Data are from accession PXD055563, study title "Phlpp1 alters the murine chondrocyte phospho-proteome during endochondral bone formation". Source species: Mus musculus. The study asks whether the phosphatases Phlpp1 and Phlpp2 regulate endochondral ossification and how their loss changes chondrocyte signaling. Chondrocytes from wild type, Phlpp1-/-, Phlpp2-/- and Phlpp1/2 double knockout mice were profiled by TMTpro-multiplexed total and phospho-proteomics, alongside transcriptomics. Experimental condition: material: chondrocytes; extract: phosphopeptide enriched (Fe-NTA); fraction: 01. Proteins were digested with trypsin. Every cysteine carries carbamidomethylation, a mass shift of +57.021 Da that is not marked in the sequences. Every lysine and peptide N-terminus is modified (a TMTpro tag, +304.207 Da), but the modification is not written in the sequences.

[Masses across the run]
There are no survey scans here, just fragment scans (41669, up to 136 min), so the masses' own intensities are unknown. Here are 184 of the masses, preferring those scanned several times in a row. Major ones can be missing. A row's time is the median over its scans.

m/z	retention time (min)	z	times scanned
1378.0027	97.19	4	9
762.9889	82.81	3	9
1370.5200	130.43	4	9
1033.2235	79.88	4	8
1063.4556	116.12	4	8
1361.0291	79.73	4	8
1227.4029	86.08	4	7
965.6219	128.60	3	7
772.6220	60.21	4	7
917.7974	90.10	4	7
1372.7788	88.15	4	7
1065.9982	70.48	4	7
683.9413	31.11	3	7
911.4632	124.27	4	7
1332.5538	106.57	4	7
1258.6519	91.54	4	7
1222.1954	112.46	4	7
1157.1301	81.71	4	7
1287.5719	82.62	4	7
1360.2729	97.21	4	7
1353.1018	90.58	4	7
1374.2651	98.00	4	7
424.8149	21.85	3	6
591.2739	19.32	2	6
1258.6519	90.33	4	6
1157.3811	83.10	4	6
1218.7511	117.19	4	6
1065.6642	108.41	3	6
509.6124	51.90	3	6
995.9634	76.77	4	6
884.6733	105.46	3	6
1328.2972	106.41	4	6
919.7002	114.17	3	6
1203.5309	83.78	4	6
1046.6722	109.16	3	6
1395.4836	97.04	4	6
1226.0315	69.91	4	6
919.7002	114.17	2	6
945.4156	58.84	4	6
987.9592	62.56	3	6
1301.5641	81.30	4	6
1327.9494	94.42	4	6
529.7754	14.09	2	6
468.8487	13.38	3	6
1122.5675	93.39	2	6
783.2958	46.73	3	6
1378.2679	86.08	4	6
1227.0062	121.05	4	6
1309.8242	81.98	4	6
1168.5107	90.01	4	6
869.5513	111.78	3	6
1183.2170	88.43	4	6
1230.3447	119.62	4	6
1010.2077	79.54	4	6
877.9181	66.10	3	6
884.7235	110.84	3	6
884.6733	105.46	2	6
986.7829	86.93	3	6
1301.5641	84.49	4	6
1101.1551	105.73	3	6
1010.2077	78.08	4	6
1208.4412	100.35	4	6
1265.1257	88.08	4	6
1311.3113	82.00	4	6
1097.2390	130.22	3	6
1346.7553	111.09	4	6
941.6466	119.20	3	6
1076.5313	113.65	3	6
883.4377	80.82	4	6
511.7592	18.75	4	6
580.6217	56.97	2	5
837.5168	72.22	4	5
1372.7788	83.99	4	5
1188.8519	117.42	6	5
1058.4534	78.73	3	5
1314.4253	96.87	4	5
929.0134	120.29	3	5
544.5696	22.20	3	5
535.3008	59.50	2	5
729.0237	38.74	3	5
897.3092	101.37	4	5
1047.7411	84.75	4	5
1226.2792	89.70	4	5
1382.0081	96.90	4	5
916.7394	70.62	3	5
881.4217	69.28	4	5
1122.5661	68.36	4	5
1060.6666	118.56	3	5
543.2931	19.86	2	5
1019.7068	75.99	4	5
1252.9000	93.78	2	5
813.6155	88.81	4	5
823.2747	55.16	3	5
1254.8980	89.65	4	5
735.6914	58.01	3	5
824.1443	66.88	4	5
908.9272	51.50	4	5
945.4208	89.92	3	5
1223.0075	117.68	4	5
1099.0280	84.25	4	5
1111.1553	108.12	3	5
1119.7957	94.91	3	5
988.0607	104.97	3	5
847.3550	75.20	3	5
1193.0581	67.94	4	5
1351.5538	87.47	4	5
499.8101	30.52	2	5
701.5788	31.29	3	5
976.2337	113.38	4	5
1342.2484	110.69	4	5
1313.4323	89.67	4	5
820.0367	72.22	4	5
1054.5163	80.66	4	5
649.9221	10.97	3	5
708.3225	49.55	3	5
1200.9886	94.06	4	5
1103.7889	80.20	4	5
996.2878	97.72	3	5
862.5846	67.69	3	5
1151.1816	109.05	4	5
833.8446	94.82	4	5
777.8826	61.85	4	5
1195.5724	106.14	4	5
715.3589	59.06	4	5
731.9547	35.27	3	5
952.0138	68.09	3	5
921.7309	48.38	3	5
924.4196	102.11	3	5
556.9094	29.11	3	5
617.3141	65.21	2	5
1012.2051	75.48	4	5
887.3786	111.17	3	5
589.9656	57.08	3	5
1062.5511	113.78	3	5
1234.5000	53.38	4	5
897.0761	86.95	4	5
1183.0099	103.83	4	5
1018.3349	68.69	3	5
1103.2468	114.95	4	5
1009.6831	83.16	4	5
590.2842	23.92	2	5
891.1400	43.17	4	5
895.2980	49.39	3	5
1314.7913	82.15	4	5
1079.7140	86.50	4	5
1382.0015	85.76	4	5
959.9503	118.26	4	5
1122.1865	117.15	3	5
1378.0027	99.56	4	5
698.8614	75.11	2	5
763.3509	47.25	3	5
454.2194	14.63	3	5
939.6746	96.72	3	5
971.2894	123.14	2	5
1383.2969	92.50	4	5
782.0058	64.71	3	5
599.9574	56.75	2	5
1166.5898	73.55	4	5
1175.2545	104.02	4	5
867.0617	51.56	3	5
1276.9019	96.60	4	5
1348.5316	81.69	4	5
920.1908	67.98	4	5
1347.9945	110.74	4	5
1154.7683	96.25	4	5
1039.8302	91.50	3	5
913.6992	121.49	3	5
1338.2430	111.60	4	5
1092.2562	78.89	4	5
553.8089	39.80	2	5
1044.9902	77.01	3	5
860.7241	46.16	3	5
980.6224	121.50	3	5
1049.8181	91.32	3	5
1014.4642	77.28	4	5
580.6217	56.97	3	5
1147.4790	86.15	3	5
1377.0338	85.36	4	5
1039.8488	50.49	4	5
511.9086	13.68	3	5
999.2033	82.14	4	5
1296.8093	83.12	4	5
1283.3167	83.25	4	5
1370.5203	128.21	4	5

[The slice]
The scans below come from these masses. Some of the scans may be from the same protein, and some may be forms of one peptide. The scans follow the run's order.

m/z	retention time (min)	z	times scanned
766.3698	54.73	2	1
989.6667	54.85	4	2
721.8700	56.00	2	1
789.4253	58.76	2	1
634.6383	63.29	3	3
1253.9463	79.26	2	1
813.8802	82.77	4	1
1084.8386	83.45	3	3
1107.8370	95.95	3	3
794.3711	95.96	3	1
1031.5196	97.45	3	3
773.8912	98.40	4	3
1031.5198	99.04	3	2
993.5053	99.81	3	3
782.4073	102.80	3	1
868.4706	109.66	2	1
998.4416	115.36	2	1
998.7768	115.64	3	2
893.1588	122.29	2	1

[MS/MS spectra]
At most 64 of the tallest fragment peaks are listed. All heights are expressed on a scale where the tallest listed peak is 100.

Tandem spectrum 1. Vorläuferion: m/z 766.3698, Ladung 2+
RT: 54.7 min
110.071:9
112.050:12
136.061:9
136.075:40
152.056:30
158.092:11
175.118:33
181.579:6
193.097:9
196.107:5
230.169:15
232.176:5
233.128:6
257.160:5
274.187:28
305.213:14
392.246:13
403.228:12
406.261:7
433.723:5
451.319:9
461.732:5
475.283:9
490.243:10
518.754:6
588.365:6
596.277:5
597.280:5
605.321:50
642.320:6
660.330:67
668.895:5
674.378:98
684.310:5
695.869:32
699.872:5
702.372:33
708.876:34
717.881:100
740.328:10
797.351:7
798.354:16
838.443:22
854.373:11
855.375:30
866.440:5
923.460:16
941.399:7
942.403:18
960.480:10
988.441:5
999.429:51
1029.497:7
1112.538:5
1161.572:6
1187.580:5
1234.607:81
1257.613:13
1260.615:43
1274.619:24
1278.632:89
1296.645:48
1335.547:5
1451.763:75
Peaks accounted for:
  175.118 y1
  274.187 y2
  403.228 y3
  660.330 y5
  406.261 b1
  158.092 y1-NH3
  257.160 y2-NH3
  642.320 y5-H2O
  475.283 b2-H3PO4
  588.365 b3-H3PO4
  305.213 tag ion
Likeliest peptide: TS[Phospho]LADQEEVR, 90%
From: Phospholipid-transporting ATPase IA (Atp8a1, P70704)

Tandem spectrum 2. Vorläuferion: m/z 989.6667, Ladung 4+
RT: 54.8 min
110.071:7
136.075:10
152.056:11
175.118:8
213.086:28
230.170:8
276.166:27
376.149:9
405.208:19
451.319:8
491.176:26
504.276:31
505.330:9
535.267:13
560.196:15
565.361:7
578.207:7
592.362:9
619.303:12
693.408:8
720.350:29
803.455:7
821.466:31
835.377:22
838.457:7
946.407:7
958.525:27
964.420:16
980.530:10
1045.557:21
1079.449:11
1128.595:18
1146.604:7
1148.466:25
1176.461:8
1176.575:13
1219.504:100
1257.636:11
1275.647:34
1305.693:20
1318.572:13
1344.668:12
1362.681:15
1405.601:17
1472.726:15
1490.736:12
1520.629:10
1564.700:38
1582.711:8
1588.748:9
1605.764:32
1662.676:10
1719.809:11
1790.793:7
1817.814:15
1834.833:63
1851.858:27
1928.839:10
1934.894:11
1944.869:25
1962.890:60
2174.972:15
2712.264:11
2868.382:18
Peaks accounted for:
  175.118 y1
  276.166 y2
  405.208 y3
  504.276 y4
  619.303 y5
  720.350 y6
  835.377 y7
  964.420 y8
  1079.449 y9
  505.330 b2
  592.362 b3
  693.408 b4
  821.466 b5
  958.525 b6
  1045.557 b7
  1146.604 b8
  1275.647 b9
  1362.681 b10
  1490.736 b11
  1605.764 b12
  1719.809 b13
  1834.833 b14
  1962.890 b15
  2174.972 b17
  946.407 y8-H2O
  1148.466 y10-H3PO4
  1219.504 y11-H3PO4
  1318.572 y12-H3PO4
  1405.601 y13-H3PO4
  1520.629 y14-H3PO4
  803.455 b5-H2O
  1128.595 b8-H2O
  1257.636 b9-H2O
  1344.668 b10-H2O
  1472.726 b11-H2O
  1588.748 b12-NH3
  1817.814 b14-NH3
  1944.869 b15-H2O
  1934.894 a15
  213.086 int PD
  376.149 int PDY
  491.176 int PDYD
  578.207 int PDYDS
  110.071 imm. H
  136.075 imm. Y
Likeliest peptide: TVSTQHSTESQDNDQPDYDSVAS[Phospho]DEDTDVETR, 99%
From: ARF GTPase-activating protein GIT2 (Git2, Q9JLQ2)

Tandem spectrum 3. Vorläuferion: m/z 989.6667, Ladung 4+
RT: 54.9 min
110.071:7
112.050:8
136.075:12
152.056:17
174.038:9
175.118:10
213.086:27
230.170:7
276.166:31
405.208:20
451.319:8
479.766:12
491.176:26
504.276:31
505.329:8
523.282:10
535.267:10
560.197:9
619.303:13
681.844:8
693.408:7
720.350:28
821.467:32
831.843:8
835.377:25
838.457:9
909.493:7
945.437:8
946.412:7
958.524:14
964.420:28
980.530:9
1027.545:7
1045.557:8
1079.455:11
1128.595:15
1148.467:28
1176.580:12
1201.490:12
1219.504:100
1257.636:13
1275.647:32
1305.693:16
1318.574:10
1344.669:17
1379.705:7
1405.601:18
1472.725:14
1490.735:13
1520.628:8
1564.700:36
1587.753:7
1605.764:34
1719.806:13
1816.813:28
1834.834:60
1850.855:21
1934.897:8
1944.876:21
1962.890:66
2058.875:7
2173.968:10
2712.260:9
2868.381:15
Same precursor as scan 2 and at about the same time. Shared peaks include scan 2's y2, y3, y4, y5, y6, y7, y8 and y9.
Peaks accounted for:
  175.118 y1
  276.166 y2
  405.208 y3
  504.276 y4
  619.303 y5
  720.350 y6
  835.377 y7
  964.420 y8
  1079.455 y9
  505.329 b2
  693.408 b4
  821.467 b5
  958.524 b6
  479.766 b6(2+)
  1045.557 b7
  523.282 b7(2+)
  1275.647 b9
  681.844 b10(2+)
  1490.735 b11
  1605.764 b12
  1719.806 b13
  1834.834 b14
  1962.890 b15
  946.412 y8-H2O
  1148.467 y10-H3PO4
  1219.504 y11-H3PO4
  1318.574 y12-H3PO4
  1405.601 y13-H3PO4
  1520.628 y14-H3PO4
  1027.545 b7-H2O
  1128.595 b8-H2O
  1257.636 b9-H2O
  1344.669 b10-H2O
  1472.725 b11-H2O
  1587.753 b12-H2O
  1816.813 b14-H2O
  1944.876 b15-H2O
  1934.897 a15
  213.086 int PD
  491.176 int PDYD
  110.071 imm. H
  136.075 imm. Y
Likeliest peptide: TVSTQHSTESQDNDQPDYDSVAS[Phospho]DEDTDVETR, 99%
From: ARF GTPase-activating protein GIT2 (Git2, Q9JLQ2)

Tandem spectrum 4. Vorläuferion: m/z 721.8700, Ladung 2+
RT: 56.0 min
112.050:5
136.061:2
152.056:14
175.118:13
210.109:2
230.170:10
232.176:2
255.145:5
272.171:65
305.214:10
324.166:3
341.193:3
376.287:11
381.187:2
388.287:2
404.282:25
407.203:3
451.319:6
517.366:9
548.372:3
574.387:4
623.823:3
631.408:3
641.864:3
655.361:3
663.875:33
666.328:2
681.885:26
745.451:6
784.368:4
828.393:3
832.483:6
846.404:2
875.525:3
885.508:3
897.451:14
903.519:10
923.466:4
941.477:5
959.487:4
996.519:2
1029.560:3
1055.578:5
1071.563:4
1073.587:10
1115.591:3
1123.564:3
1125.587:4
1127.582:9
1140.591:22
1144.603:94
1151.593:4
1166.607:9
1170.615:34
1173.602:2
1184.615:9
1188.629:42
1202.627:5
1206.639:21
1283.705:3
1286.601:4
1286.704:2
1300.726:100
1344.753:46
Peaks accounted for:
  175.118 y1
  272.171 y2
  404.282 b1
  517.366 b2
  574.387 b3
  631.408 b4
  745.451 b5
  832.483 b6
  903.519 b7
  255.145 y2-NH3
  341.193 y3-H3PO4
  828.393 y9-H3PO4
  941.477 y10-H3PO4
  885.508 b7-H2O
  1073.587 b9-H3PO4
  376.287 a1
  875.525 a7
  305.214 tag ion
Likeliest peptide: VLGGNSATS[Phospho]PR, 98%
From: TGF-beta-activated kinase 1 and MAP3K7-binding protein 2 (Tab2, Q99K90)

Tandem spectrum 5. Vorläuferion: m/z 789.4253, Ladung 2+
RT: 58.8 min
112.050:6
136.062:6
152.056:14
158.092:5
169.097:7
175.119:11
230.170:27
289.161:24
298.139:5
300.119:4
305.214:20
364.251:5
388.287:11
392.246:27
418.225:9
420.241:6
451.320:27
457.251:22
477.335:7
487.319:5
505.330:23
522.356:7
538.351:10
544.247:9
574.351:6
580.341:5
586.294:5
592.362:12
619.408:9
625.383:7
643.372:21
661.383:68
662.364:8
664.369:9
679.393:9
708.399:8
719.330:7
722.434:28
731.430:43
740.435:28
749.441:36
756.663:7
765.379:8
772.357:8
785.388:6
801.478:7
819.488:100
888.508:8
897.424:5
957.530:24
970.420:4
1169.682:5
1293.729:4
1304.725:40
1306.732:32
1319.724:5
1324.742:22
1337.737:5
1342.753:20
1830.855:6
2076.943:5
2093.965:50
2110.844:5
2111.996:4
Peaks accounted for:
  451.320 y1
  538.351 y2
  625.383 y3
  722.434 y4
  819.488 y5
  392.246 b1
  505.330 b2
  592.362 b3
  801.478 y5-H2O
  888.508 y6-H3PO4
  487.319 b2-H2O
  574.351 b3-H2O
  661.383 b4-H3PO4
  364.251 a1
  477.335 a2
  740.435 p-H3PO4(2+)
  305.214 tag ion
Likeliest peptide: SLSS[Phospho]PPSSK, 99%
From: Nuclear factor 1 B-type (Nfib, P97863)

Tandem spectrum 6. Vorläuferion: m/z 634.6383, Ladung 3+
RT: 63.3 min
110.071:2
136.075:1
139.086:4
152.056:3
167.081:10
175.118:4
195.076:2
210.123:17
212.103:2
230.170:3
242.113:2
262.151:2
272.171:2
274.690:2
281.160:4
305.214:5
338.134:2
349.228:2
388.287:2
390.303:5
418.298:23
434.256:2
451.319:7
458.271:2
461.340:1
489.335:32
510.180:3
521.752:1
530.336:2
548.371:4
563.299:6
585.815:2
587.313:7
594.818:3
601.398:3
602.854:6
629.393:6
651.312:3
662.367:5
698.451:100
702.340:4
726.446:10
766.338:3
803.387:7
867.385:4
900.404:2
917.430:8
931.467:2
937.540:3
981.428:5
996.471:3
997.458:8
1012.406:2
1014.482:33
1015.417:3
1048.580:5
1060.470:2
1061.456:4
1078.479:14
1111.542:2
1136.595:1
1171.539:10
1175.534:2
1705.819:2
Peaks accounted for:
  175.118 y1
  262.151 y2
  651.312 y5
  766.338 y6
  867.385 y7
  981.428 y8
  1078.479 y9
  1175.534 y10
  418.298 b1
  489.335 b2
  458.271 y4-CH4SO
  587.313 y5-CH4SO
  702.340 y6-CH4SO
  803.387 y7-CH4SO
  917.430 y8-CH4SO
  1014.482 y9-CH4SO
  1060.470 y9-H2O
  1061.456 y9-NH3
  1111.542 y10-CH4SO
  629.393 b4-H3PO4
  726.446 b5-H3PO4
  937.540 b7-H3PO4
  390.303 a1
  461.340 a2
  305.214 tag ion
Likeliest peptide: IAAS[Phospho]PPNTDEM[Oxidation]ISR, 99%
From: TGF-beta-activated kinase 1 and MAP3K7-binding protein 2 (Tab2, Q99K90)

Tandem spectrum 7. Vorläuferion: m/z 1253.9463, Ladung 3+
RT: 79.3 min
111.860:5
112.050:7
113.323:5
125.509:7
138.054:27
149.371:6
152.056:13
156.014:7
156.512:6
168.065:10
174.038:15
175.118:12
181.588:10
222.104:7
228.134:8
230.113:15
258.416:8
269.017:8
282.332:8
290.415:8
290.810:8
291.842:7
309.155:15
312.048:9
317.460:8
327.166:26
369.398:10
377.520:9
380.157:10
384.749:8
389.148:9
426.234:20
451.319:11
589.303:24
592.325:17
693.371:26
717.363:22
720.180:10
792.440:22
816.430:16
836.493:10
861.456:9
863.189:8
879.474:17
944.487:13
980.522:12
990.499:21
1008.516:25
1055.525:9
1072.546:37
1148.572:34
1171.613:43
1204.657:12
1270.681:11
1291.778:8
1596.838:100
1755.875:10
Peaks accounted for:
  175.118 y1
  589.303 y5
  717.363 y6
  816.430 y7
  944.487 y8
  1072.546 y9
  1171.613 y10
  1270.681 y11
  1596.838 y14
  592.325 b3
  693.371 b4
  792.440 b5
  879.474 b6
  1008.516 b7
  1055.525 y9-NH3
  861.456 b6-H2O
  990.499 b7-H2O
  1148.572 b9-H3PO4
  980.522 a7
  228.134 int QV
  230.113 int QT
  309.155 int PTQ-H2O
  327.166 int PTQ
  426.234 int VPTQ
Likeliest peptide: ASETVSEAS[Phospho]PSSTASQTGVPTQVVQQVQGTQQR with an M+2 precursor, 80%; or none of these, 20%
From: MHC class II regulatory factor RFX1 (Rfx1, P48377), if the peptide is right

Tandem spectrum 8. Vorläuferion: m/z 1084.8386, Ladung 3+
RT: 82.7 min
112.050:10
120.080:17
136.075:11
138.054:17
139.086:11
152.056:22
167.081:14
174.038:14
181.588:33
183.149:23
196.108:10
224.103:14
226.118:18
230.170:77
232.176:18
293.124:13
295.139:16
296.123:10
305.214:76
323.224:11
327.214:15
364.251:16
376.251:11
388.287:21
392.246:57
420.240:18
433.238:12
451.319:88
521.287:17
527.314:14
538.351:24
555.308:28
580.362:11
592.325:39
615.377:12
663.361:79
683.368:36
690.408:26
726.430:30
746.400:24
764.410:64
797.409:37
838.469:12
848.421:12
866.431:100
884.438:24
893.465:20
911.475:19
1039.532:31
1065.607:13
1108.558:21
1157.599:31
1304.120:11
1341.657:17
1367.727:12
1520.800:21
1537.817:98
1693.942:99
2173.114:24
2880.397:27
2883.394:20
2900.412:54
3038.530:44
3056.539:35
Peaks accounted for:
  451.319 y1
  580.362 y2
  1157.599 y7
  1367.727 y9
  1693.942 y12
  392.246 b1
  555.308 b2
  683.368 b3
  797.409 b4
  884.438 b5
  838.469 y12-H2O(2+)
  866.431 b5-H2O
  364.251 a1
  527.314 a2
  327.214 int GIR
  136.075 imm. Y
  305.214 tag ion
Likeliest peptide: SYQNSPS[Phospho]S[Phospho]EDGIRPLPEYSTEK, 40%; or SYQNS[Phospho]PSS[Phospho]EDGIRPLPEYSTEK, 20%; or SYQNS[Phospho]PS[Phospho]SEDGIRPLPEYSTEK, 15%; or none of these, 25%
From: Mediator of RNA polymerase II transcription subunit 1 (Med1, Q925J9), if the peptide is right

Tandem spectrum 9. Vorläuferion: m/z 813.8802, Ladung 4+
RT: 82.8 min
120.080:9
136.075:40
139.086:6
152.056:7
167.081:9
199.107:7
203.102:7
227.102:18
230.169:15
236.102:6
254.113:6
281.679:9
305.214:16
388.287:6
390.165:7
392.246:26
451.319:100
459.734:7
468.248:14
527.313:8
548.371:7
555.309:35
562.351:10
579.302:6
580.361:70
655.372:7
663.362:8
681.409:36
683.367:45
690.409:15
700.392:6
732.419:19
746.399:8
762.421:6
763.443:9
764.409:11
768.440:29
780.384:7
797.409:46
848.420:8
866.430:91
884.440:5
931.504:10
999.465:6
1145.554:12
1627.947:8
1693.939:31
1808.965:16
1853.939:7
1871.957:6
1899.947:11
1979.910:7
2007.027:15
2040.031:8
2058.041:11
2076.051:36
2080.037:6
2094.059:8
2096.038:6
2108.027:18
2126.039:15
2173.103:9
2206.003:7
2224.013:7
Peaks accounted for:
  451.319 y1
  580.361 y2
  681.409 y3
  768.440 y4
  931.504 y5
  579.302 y7(2+)
  762.421 y10(2+)
  1693.939 y12
  1808.965 y13
  392.246 b1
  555.309 b2
  683.367 b3
  797.409 b4
  562.351 y2-H2O
  281.679 y2-H2O(2+)
  2007.027 y15-H3PO4
  2094.059 y16-H3PO4
  780.384 b4-NH3
  866.430 b5-H3PO4
  999.465 b15-H3PO4(2+)
  2224.013 b17-H3PO4
  527.313 a2
  655.372 a3
  199.107 int PE-CO
  227.102 int PE
  390.165 int PEY
  136.075 imm. Y
  305.214 tag ion
Likeliest peptide: SYQNS[Phospho]PSS[Phospho]EDGIRPLPEYSTEK, 40%; or SYQNSPS[Phospho]S[Phospho]EDGIRPLPEYSTEK, 30%; or SYQNS[Phospho]PS[Phospho]SEDGIRPLPEYSTEK, 25%
From: Mediator of RNA polymerase II transcription subunit 1 (Med1, Q925J9)

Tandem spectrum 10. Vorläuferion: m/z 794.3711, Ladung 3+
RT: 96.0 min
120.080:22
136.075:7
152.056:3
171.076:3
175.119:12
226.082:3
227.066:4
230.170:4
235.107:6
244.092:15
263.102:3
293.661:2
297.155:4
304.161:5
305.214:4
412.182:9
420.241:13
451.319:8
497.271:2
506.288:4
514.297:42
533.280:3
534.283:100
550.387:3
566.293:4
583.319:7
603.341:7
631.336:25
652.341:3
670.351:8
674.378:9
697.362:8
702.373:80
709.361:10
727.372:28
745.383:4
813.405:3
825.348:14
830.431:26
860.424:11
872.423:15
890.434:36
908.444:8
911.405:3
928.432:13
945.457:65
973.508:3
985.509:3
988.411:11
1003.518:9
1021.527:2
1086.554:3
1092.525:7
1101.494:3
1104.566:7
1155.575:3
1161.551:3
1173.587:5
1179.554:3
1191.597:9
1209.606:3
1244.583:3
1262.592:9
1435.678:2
Peaks accounted for:
  175.119 y1
  304.161 y2
  514.297 y4
  825.348 y7
  988.411 y8
  1101.494 y9
  420.241 b1
  534.283 b2
  631.336 b3
  702.373 b4
  830.431 b5
  945.457 b6
  1092.525 b7
  1179.554 b8
  497.271 y4-NH3
  583.319 y5-H3PO4
  670.351 y6-H3PO4
  727.372 y7-H3PO4
  890.434 y8-H3PO4
  1003.518 y9-H3PO4
  1104.566 y10-H3PO4
  1191.597 y11-H3PO4
  813.405 b5-NH3
  928.432 b6-NH3
  1161.551 b8-H2O
  1262.592 b9-H2O
  506.288 a2
  603.341 a3
  674.378 a4
  235.107 int FS
  244.092 int QD
  263.102 int DF
  297.155 int PAQ
  412.182 int PAQD
  120.080 imm. F
  136.075 imm. Y
  305.214 tag ion
Likeliest peptide: DNPAQDFSTLYGSS[Phospho]PLER, 95%
From: Mediator of RNA polymerase II transcription subunit 1 (Med1, Q925J9)

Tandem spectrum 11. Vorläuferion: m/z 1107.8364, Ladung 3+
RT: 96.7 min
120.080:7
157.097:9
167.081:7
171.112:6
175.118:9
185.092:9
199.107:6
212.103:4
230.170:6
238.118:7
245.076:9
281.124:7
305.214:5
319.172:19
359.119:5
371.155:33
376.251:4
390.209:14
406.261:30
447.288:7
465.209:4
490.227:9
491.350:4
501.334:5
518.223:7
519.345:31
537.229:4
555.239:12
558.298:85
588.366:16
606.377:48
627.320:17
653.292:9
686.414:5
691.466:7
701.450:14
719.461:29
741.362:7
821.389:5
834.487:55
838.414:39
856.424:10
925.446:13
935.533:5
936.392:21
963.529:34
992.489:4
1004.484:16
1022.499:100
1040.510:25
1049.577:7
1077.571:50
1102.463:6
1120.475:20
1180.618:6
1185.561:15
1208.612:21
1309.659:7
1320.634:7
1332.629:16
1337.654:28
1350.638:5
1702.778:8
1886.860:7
Peaks accounted for:
  175.118 y1
  319.172 y3
  390.209 y4
  558.298 y6
  936.392 y9
  1120.475 y11
  406.261 b1
  519.345 b2
  606.377 b3
  719.461 b4
  834.487 b5
  963.529 b6
  1077.571 b7
  1208.612 b8
  1337.654 b9
  627.320 y7-H3PO4
  741.362 y8-H3PO4
  838.414 y9-H3PO4
  925.446 y10-H3PO4
  1022.499 y11-H3PO4
  1102.463 y11-H2O
  1185.561 y12-H3PO4
  1332.629 y13-H3PO4
  1702.778 y17-H3PO4
  1886.860 y19-H3PO4
  501.334 b2-H2O
  588.366 b3-H2O
  701.450 b4-H2O
  1320.634 b9-NH3
  491.350 a2
  691.466 a4
  935.533 a6
  1049.577 a7
  1180.618 a8
  1309.659 a9
  157.097 int PS-CO
  167.081 int PS-H2O
  171.112 int PT-CO
  185.092 int PS
  199.107 int PT
  212.103 int PN
  245.076 int DE
  359.119 int DEN
  371.155 int PTGD
  518.223 int PTGDF
  555.239 int PSPTGD
  120.080 imm. F
  305.214 tag ion
Likeliest peptide: TISIDENMEPSPTGDFYPSPNS[Phospho]PAAGSR, 99%
From: Nuclear factor 1 B-type (Nfib, P97863)

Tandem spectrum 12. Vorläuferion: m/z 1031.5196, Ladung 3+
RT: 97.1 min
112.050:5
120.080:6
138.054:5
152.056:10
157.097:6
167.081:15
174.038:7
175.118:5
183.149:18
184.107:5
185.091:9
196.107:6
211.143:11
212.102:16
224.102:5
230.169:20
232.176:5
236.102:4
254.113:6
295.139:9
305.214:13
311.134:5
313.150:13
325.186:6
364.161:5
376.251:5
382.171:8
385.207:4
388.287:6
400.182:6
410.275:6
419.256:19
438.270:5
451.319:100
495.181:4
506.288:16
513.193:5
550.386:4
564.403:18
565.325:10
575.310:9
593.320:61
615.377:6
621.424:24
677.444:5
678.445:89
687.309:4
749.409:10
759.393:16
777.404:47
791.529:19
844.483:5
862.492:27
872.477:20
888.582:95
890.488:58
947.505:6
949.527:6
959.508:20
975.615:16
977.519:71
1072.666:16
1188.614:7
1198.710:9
Peaks accounted for:
  451.319 y1
  564.403 y2
  621.424 y3
  678.445 y4
  791.529 y5
  888.582 y6
  975.615 y7
  1072.666 y8
  419.256 b1
  506.288 b2
  593.320 b3
  777.404 b5
  890.488 b6
  977.519 b7
  1188.614 b9
  1198.710 y10-H3PO4
  575.310 b3-H2O
  759.393 b5-H2O
  872.477 b6-H2O
  959.508 b7-H2O
  565.325 a3
  749.409 a5
  862.492 a6
  949.527 a7
  157.097 int SP-CO
  167.081 int SP-H2O
  183.149 int PL-CO
  184.107 int PN-CO
  185.091 int SP
  211.143 int PL
  212.102 int PN
  295.139 int PNT-H2O
  313.150 int PNT
  325.186 int PLGG
  385.207 int SPSI
  400.182 int SPNT
  438.270 int PLGGI
  120.080 imm. F
  305.214 tag ion
Likeliest peptide: NSSPSISPNTSFASDGS[Phospho]PSPLGGIK, 85%; or NSSPSISPNTS[Phospho]FASDGSPSPLGGIK, 5%; or NSSPSISPNTSFAS[Phospho]DGSPSPLGGIK, 5%
From: 5'-3' exoribonuclease 2 (Xrn2, Q9DBR1)

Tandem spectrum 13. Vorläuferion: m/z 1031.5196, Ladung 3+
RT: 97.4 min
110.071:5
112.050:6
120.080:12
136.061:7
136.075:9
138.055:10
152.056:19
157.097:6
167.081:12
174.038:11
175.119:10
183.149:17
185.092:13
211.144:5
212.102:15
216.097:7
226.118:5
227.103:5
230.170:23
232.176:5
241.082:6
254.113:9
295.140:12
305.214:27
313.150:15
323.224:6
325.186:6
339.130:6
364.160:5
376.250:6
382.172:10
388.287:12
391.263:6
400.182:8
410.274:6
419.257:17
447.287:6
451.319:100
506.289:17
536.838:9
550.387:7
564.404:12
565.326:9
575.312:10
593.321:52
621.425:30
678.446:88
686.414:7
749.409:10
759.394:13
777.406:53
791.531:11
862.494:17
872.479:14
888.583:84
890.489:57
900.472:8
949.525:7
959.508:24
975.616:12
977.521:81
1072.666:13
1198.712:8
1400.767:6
The same precursor as scan 12 and at about the same time. Shared peaks include that scan's y1, y2, y3, y4, y5, y6, y7 and y8.
Peaks accounted for:
  451.319 y1
  564.404 y2
  621.425 y3
  678.446 y4
  791.531 y5
  888.583 y6
  975.616 y7
  1072.666 y8
  536.838 y8(2+)
  419.257 b1
  506.289 b2
  593.321 b3
  777.406 b5
  890.489 b6
  977.521 b7
  1198.712 y10-H3PO4
  1400.767 y12-H3PO4
  575.312 b3-H2O
  759.394 b5-H2O
  872.479 b6-H2O
  959.508 b7-H2O
  391.263 a1
  565.326 a3
  749.409 a5
  862.494 a6
  949.525 a7
  157.097 int SP-CO
  167.081 int SP-H2O
  183.149 int PL-CO
  185.092 int SP
  211.144 int PL
  212.102 int PN
  216.097 int NT
  295.140 int PNT-H2O
  313.150 int PNT
  325.186 int PLGG
  400.182 int SPNT
  120.080 imm. F
  305.214 tag ion
Likeliest peptide: NSSPSISPNTSFASDGS[Phospho]PSPLGGIK, 90%; or NSSPSISPNTSFAS[Phospho]DGSPSPLGGIK, 5%
From: 5'-3' exoribonuclease 2 (Xrn2, Q9DBR1)

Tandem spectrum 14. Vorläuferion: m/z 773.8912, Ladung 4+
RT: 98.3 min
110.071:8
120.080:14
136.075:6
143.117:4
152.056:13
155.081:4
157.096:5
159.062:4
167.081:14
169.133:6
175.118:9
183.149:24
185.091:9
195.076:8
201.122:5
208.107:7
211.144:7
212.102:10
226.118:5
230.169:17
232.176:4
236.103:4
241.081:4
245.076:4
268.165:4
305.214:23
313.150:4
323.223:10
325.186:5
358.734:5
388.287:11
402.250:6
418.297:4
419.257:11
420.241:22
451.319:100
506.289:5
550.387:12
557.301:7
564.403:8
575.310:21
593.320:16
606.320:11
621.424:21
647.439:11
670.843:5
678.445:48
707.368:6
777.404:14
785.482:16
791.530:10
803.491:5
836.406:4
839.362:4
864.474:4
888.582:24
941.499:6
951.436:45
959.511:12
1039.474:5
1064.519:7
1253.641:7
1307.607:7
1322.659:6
The same neutral mass as scan 12, at another charge. A modification may sit on another residue here, which would move the fragments between the two sites. The peaks in common include that scan's b3, b5, y1, y2, y3, y4, y5 and y6.
Peaks accounted for:
  451.319 y1
  564.403 y2
  621.424 y3
  678.445 y4
  791.530 y5
  888.582 y6
  419.257 b1
  506.289 b2
  593.320 b3
  777.404 b5
  575.310 b3-H2O
  959.511 b7-H3PO4
  1039.474 b7-H2O
  157.096 int SP-CO
  167.081 int SP-H2O
  183.149 int PL-CO
  185.091 int SP
  201.122 int SI
  211.144 int PL
  212.102 int PN
  268.165 int PLG
  313.150 int PNT
  325.186 int PLGG
  120.080 imm. F
  305.214 tag ion
Likeliest peptide: NSSPSIS[Phospho]PNTSFASDGSPSPLGGIK, 75%; or NSSPSISPNTSFASDGS[Phospho]PSPLGGIK, 5%; or none of these, 20%
From: 5'-3' exoribonuclease 2 (Xrn2, Q9DBR1), if the peptide is right

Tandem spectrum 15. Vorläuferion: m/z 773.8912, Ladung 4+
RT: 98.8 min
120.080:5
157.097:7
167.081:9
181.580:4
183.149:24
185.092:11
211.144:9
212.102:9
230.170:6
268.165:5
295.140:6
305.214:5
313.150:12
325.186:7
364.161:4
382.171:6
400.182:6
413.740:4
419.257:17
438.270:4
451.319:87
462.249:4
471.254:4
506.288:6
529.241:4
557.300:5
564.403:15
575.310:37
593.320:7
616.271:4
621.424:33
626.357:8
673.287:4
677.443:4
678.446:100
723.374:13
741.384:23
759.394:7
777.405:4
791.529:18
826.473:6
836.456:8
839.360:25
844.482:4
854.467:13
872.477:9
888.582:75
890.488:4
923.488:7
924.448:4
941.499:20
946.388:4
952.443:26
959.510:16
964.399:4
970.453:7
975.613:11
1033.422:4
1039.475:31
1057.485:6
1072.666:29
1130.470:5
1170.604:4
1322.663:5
The same neutral mass as scan 12, in a different charge state, but 2 min later. A modification may sit on another residue here, which would move the fragments between the two sites. Recurring here: scan 12's y1, y2, y3, y4, y5, y6, y7 and y8.
Peaks accounted for:
  451.319 y1
  564.403 y2
  621.424 y3
  678.446 y4
  791.529 y5
  888.582 y6
  975.613 y7
  1072.666 y8
  419.257 b1
  506.288 b2
  673.287 b3
  970.453 b6
  1057.485 b7
  575.310 b3-H3PO4
  759.394 b5-H3PO4
  839.360 b5-H2O
  872.477 b6-H3PO4
  952.443 b6-H2O
  959.510 b7-H3PO4
  1039.475 b7-H2O
  1170.604 b9-H3PO4
  157.097 int PS-CO
  167.081 int PS-H2O
  183.149 int PL-CO
  185.092 int PS
  211.144 int PL
  212.102 int PN
  268.165 int PLG
  295.140 int PNT-H2O
  313.150 int PNT
  325.186 int PLGG
  400.182 int SPNT
  438.270 int PLGGI
  120.080 imm. F
  305.214 tag ion
Likeliest peptide: NSS[Phospho]PSISPNTSFASDGSPSPLGGIK, 90%
From: 5'-3' exoribonuclease 2 (Xrn2, Q9DBR1)

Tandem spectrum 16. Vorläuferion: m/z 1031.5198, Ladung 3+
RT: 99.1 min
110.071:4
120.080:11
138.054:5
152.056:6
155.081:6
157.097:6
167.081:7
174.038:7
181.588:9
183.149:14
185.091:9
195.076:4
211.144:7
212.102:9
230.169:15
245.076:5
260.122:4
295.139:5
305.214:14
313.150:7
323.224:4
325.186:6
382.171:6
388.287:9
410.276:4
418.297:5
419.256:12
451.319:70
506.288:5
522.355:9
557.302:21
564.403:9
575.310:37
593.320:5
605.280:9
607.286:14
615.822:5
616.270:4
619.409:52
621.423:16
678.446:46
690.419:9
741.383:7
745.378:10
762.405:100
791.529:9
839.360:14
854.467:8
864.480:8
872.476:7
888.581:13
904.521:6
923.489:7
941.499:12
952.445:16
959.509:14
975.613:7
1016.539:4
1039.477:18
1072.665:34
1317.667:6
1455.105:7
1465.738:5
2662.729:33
Same precursor as scan 12, but 2 min later. A modification may sit on another residue here, which would move the fragments between the two sites. Shared peaks include that scan's y1, y2, y3, y4, y5, y6, y7 and y8.
Peaks accounted for:
  451.319 y1
  564.403 y2
  621.423 y3
  678.446 y4
  791.529 y5
  888.581 y6
  975.613 y7
  1072.665 y8
  419.256 b1
  506.288 b2
  575.310 b3-H3PO4
  839.360 b5-H2O
  872.476 b6-H3PO4
  952.445 b6-H2O
  959.509 b7-H3PO4
  1039.477 b7-H2O
  295.139 int PNT-H2O
  313.150 int PNT
  325.186 int PLGG
  120.080 imm. F
  305.214 tag ion
Likeliest peptide: NSS[Phospho]PSISPNTSFASDGSPSPLGGIK, 95%
From: 5'-3' exoribonuclease 2 (Xrn2, Q9DBR1)

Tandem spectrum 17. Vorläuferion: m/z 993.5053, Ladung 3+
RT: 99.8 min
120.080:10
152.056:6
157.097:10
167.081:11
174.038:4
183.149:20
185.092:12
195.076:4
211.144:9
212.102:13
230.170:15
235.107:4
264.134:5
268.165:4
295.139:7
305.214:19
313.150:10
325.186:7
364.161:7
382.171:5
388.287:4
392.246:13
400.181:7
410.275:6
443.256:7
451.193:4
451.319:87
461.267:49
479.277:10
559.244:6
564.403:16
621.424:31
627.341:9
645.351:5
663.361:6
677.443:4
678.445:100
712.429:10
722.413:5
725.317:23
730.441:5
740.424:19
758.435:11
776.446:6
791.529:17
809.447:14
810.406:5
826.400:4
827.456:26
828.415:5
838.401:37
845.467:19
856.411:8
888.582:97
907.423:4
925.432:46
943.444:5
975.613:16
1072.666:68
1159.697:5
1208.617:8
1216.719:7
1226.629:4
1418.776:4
Against scan 15, this peptide measures about 114.04 Da lighter. The peaks in common include that scan's y1, y2, y3, y4, y5, y6, y7 and y8. Shifted by that mass: that scan's b2 to 392.246 (b1 here), b3 to 559.244 (b2 here), b6 to 856.411 (b5 here), b7 to 943.444 (b6 here).
Peaks accounted for:
  451.319 y1
  564.403 y2
  621.424 y3
  678.445 y4
  791.529 y5
  888.582 y6
  975.613 y7
  1072.666 y8
  1159.697 y9
  1216.719 y10
  1418.776 y12
  392.246 b1
  559.244 b2
  856.411 b5
  943.444 b6
  461.267 b2-H3PO4
  645.351 b4-H3PO4
  725.317 b4-H2O
  758.435 b5-H3PO4
  838.401 b5-H2O
  845.467 b6-H3PO4
  925.432 b6-H2O
  828.415 a5
  157.097 int PS-CO
  167.081 int PS-H2O
  183.149 int PL-CO
  185.092 int PS
  211.144 int PL
  212.102 int PN
  235.107 int SF
  268.165 int PLG
  295.139 int PNT-H2O
  313.150 int PNT
  325.186 int PLGG
  400.181 int SPNT
  120.080 imm. F
  305.214 tag ion
Likeliest peptide: SS[Phospho]PSISPNTSFASDGSPSPLGGIK, 95%
From: 5'-3' exoribonuclease 2 (Xrn2, Q9DBR1)

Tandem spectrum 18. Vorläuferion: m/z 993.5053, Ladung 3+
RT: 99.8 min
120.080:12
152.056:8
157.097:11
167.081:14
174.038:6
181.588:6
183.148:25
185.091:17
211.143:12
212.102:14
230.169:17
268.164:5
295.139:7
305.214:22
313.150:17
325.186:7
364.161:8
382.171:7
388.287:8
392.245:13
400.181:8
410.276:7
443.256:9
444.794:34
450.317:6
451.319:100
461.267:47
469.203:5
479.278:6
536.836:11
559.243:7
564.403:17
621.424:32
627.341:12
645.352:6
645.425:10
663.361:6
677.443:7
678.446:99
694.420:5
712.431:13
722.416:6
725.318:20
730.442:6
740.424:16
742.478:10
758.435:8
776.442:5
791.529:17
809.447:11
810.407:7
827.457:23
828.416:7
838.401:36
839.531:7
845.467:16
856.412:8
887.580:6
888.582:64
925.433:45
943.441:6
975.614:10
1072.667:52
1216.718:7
The same precursor as scan 17 and at about the same time. Recurring here: that scan's y2, y3, y4, y5, y6, y7, y8 and y10.
Peaks accounted for:
  451.319 y1
  564.403 y2
  621.424 y3
  678.446 y4
  791.529 y5
  888.582 y6
  444.794 y6(2+)
  975.614 y7
  1072.667 y8
  536.836 y8(2+)
  1216.718 y10
  392.245 b1
  559.243 b2
  856.412 b5
  943.441 b6
  461.267 b2-H3PO4
  645.352 b4-H3PO4
  725.318 b4-H2O
  758.435 b5-H3PO4
  838.401 b5-H2O
  845.467 b6-H3PO4
  925.433 b6-H2O
  828.416 a5
  157.097 int PS-CO
  167.081 int PS-H2O
  183.148 int PL-CO
  185.091 int PS
  211.143 int PL
  212.102 int PN
  268.164 int PLG
  295.139 int PNT-H2O
  313.150 int PNT
  325.186 int PLGG
  400.181 int SPNT
  120.080 imm. F
  305.214 tag ion
Likeliest peptide: SS[Phospho]PSISPNTSFASDGSPSPLGGIK, 95%
From: 5'-3' exoribonuclease 2 (Xrn2, Q9DBR1)

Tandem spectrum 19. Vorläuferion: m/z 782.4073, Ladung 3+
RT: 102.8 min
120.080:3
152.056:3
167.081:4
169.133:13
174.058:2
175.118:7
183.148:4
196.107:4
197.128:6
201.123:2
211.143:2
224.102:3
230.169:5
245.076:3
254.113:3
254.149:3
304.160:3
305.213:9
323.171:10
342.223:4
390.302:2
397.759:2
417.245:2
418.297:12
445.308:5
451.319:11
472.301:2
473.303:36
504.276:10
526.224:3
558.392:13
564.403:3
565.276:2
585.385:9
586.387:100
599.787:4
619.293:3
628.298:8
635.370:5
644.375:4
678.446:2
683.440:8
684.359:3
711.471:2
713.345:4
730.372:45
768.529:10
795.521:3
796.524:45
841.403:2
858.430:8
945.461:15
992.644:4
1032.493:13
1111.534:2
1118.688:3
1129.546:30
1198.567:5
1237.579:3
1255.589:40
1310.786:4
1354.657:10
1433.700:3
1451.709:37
Peaks accounted for:
  175.118 y1
  304.160 y2
  417.245 y3
  504.276 y4
  730.372 y6
  858.430 y7
  945.461 y8
  1032.493 y9
  1129.546 y10
  565.276 y10(2+)
  473.303 b2
  586.387 b3
  683.440 b4
  796.524 b5
  992.644 b7
  713.345 y6-NH3
  841.403 y7-NH3
  1111.534 y10-H2O
  1198.567 y11-H3PO4
  599.787 y11-H3PO4(2+)
  1255.589 y12-H3PO4
  628.298 y12-H3PO4(2+)
  1354.657 y13-H3PO4
  1451.709 y14-H3PO4
  1118.688 b9-H3PO4
  445.308 a2
  558.392 a3
  768.529 a5
  169.133 int PV-CO
  183.148 int LP-CO
  197.128 int PV
  201.123 int SL
  211.143 int LP
  254.149 int PVG
  305.213 tag ion
Likeliest peptide: PALPLPVGS[Phospho]PSSQPESLER, 99%
From: 2-(3-amino-3-carboxypropyl)histidine synthase subunit 2 (Dph2, Q9CR25)

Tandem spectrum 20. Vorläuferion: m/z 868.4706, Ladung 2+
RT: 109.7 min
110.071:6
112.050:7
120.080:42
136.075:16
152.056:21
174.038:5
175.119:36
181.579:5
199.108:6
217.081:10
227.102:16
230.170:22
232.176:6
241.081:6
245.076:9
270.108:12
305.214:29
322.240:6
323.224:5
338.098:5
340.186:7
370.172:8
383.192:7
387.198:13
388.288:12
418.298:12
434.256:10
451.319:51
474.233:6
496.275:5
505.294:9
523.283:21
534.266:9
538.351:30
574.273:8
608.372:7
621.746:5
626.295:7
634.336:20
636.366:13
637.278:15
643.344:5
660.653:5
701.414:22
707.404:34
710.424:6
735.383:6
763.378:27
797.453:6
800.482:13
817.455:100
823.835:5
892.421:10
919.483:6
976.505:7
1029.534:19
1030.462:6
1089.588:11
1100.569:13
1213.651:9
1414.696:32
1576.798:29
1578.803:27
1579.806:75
Peaks accounted for:
  175.119 y1
  387.198 y3
  534.266 y4
  817.455 y7
  1029.534 y9
  1100.569 y10
  1213.651 y11
  523.283 b1
  636.366 b2
  707.404 b3
  919.483 b5
  976.505 b6
  1089.588 b7
  370.172 y3-NH3
  608.372 a2
  270.108 int PDG
  383.192 int PDGL
  496.275 int PDGLI
  643.344 int PDGLIF
  120.080 imm. F
  305.214 tag ion
Likeliest peptide: W[Dioxidation]LAPDGLIFPDR, 90%
From: Protein arginine N-methyltransferase 1 (Prmt1, Q9JIF0)

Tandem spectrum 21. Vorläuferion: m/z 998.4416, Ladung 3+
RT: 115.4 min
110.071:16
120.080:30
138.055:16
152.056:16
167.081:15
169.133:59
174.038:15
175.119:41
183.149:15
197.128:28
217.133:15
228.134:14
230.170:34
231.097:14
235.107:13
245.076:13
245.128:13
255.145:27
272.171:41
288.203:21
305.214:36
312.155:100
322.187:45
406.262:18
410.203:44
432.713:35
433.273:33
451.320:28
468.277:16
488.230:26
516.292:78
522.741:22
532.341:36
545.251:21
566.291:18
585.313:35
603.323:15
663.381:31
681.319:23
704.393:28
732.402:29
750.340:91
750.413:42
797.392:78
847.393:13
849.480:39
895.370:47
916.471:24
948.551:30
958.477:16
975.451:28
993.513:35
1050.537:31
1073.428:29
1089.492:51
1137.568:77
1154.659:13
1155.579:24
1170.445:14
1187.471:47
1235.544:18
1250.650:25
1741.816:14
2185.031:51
Peaks accounted for:
  175.119 y1
  272.171 y2
  516.292 y4
  895.370 y7
  1235.544 y11
  406.262 b1
  566.291 b2
  681.319 b3
  1073.428 b6
  1187.471 b7
  255.145 y2-NH3
  585.313 y5-H3PO4
  797.392 y7-H3PO4
  993.513 y9-H3PO4
  1050.537 y10-H3PO4
  1137.568 y11-H3PO4
  1250.650 y12-H3PO4
  750.340 b4-H3PO4
  847.393 b5-H3PO4
  975.451 b6-H3PO4
  1089.492 b7-H3PO4
  1170.445 b7-NH3
  169.133 int PV-CO
  197.128 int PV
  217.133 int PF-CO
  245.128 int PF
  312.155 int PVD
  120.080 imm. F
  305.214 tag ion
Likeliest peptide: TCDS[Phospho]PQNPVDFISGPVPDS[Phospho]PFPR, 99%
From: Ubiquitin carboxyl-terminal hydrolase 10 (Usp10, P52479)

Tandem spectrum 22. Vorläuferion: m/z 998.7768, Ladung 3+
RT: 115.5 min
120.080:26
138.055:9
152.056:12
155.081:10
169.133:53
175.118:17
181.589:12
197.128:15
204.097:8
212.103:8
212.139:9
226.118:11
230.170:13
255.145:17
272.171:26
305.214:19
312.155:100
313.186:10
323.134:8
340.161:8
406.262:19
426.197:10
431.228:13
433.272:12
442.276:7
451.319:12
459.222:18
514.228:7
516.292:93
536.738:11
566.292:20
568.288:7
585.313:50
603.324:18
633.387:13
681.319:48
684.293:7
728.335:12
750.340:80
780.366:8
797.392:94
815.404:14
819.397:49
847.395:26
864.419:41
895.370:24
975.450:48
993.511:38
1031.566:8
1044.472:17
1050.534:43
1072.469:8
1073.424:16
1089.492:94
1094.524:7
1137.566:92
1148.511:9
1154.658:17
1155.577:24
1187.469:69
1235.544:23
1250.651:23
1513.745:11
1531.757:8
Peaks accounted for:
  175.118 y1
  272.171 y2
  516.292 y4
  895.370 y7
  1148.511 y10
  1235.544 y11
  406.262 b1
  566.292 b2
  681.319 b3
  1073.424 b6
  1187.469 b7
  255.145 y2-NH3
  585.313 y5-H3PO4
  797.392 y7-H3PO4
  993.511 y9-H3PO4
  1050.534 y10-H3PO4
  1137.566 y11-H3PO4
  1250.651 y12-H3PO4
  750.340 b4-H3PO4
  847.395 b5-H3PO4
  975.450 b6-H3PO4
  1089.492 b7-H3PO4
  155.081 int GP
  169.133 int PV-CO
  197.128 int PV
  212.103 int NP
  226.118 int PQ
  312.155 int PVD
  340.161 int PQN
  426.197 int NPVD
  459.222 int PVDF
  120.080 imm. F
  305.214 tag ion
Likeliest peptide: TCDS[Phospho]PQNPVDFISGPVPDS[Phospho]PFPR with an M+1 precursor, 99%
From: Ubiquitin carboxyl-terminal hydrolase 10 (Usp10, P52479)

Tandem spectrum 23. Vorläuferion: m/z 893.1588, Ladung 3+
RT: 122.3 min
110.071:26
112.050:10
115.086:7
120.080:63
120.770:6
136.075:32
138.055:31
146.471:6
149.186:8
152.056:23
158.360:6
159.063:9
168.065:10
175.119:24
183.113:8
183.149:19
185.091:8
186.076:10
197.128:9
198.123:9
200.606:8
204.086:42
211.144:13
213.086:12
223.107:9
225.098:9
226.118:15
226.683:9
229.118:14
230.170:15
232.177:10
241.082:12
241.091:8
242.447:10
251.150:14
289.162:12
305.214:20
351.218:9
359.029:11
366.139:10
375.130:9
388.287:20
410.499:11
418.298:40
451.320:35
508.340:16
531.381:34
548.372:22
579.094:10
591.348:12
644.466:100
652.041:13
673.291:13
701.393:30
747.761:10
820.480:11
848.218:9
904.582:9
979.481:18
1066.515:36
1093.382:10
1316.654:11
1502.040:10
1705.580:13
Peaks accounted for: no assignments
Likeliest peptide: not identified

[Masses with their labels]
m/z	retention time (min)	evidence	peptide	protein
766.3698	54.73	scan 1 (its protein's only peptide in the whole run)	TS[Phospho]LADQEEVR	Atp8a1 (rests on one peptide)
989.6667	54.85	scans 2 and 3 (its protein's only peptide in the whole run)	TVSTQHSTESQDNDQPDYDSVAS[Phospho]DEDTDVETR	Git2 (rests on one peptide)
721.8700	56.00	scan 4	VLGGNSATS[Phospho]PR	Tab2
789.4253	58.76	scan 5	SLSS[Phospho]PPSSK	Nfib
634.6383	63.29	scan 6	IAAS[Phospho]PPNTDEM[Oxidation]ISR	Tab2
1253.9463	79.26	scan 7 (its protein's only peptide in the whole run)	ASETVSEAS[Phospho]PSSTASQTGVPTQVVQQVQGTQQR with an M+2 precursor (uncertain)	Rfx1, if the peptide is right (rests on one peptide)
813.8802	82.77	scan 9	SYQNS[Phospho]PSS[Phospho]EDGIRPLPEYSTEK (site uncertain)	Med1
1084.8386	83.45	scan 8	SYQNSPS[Phospho]S[Phospho]EDGIRPLPEYSTEK (only a guess)	Med1, if the peptide is right
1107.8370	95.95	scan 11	TISIDENMEPSPTGDFYPSPNS[Phospho]PAAGSR	Nfib
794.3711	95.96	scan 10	DNPAQDFSTLYGSS[Phospho]PLER	Med1
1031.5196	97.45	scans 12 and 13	NSSPSISPNTSFASDGS[Phospho]PSPLGGIK (site uncertain)	Xrn2
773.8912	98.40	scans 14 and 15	NSS[Phospho]PSISPNTSFASDGSPSPLGGIK	Xrn2
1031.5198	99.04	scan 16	NSS[Phospho]PSISPNTSFASDGSPSPLGGIK	Xrn2
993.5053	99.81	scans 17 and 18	SS[Phospho]PSISPNTSFASDGSPSPLGGIK	Xrn2
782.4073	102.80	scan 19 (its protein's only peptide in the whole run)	PALPLPVGS[Phospho]PSSQPESLER	Dph2 (rests on one peptide)
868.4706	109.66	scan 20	W[Dioxidation]LAPDGLIFPDR	Prmt1
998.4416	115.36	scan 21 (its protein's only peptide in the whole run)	TCDS[Phospho]PQNPVDFISGPVPDS[Phospho]PFPR	Usp10 (rests on one peptide)
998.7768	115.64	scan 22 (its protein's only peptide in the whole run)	TCDS[Phospho]PQNPVDFISGPVPDS[Phospho]PFPR with an M+1 precursor	Usp10 (rests on one peptide)
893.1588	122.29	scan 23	no label	-

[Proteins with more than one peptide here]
- Scans 4 and 6: 2 peptides of TGF-beta-activated kinase 1 and MAP3K7-binding protein 2 (Tab2, Q99K90). These scans cover residues 369-382 and 442-452 of its 693 residues.
- Scans 5 and 11: 2 peptides of Nuclear factor 1 B-type (Nfib, P97863). These scans cover residues 262-270 and 274-301 of its 570 residues.
- Scans 9 and 10: 2 peptides of Mediator of RNA polymerase II transcription subunit 1 (Med1, Q925J9). These scans cover residues 651-668 and 1477-1498 of its 1575 residues. Scan 8 may belong here too.
- Scans 12, 13, 15, 16, 17 and 18: 2 peptides of 5'-3' exoribonuclease 2 (Xrn2, Q9DBR1). These scans cover residues 469-493 of its 951 residues. Scan 14 may belong here too.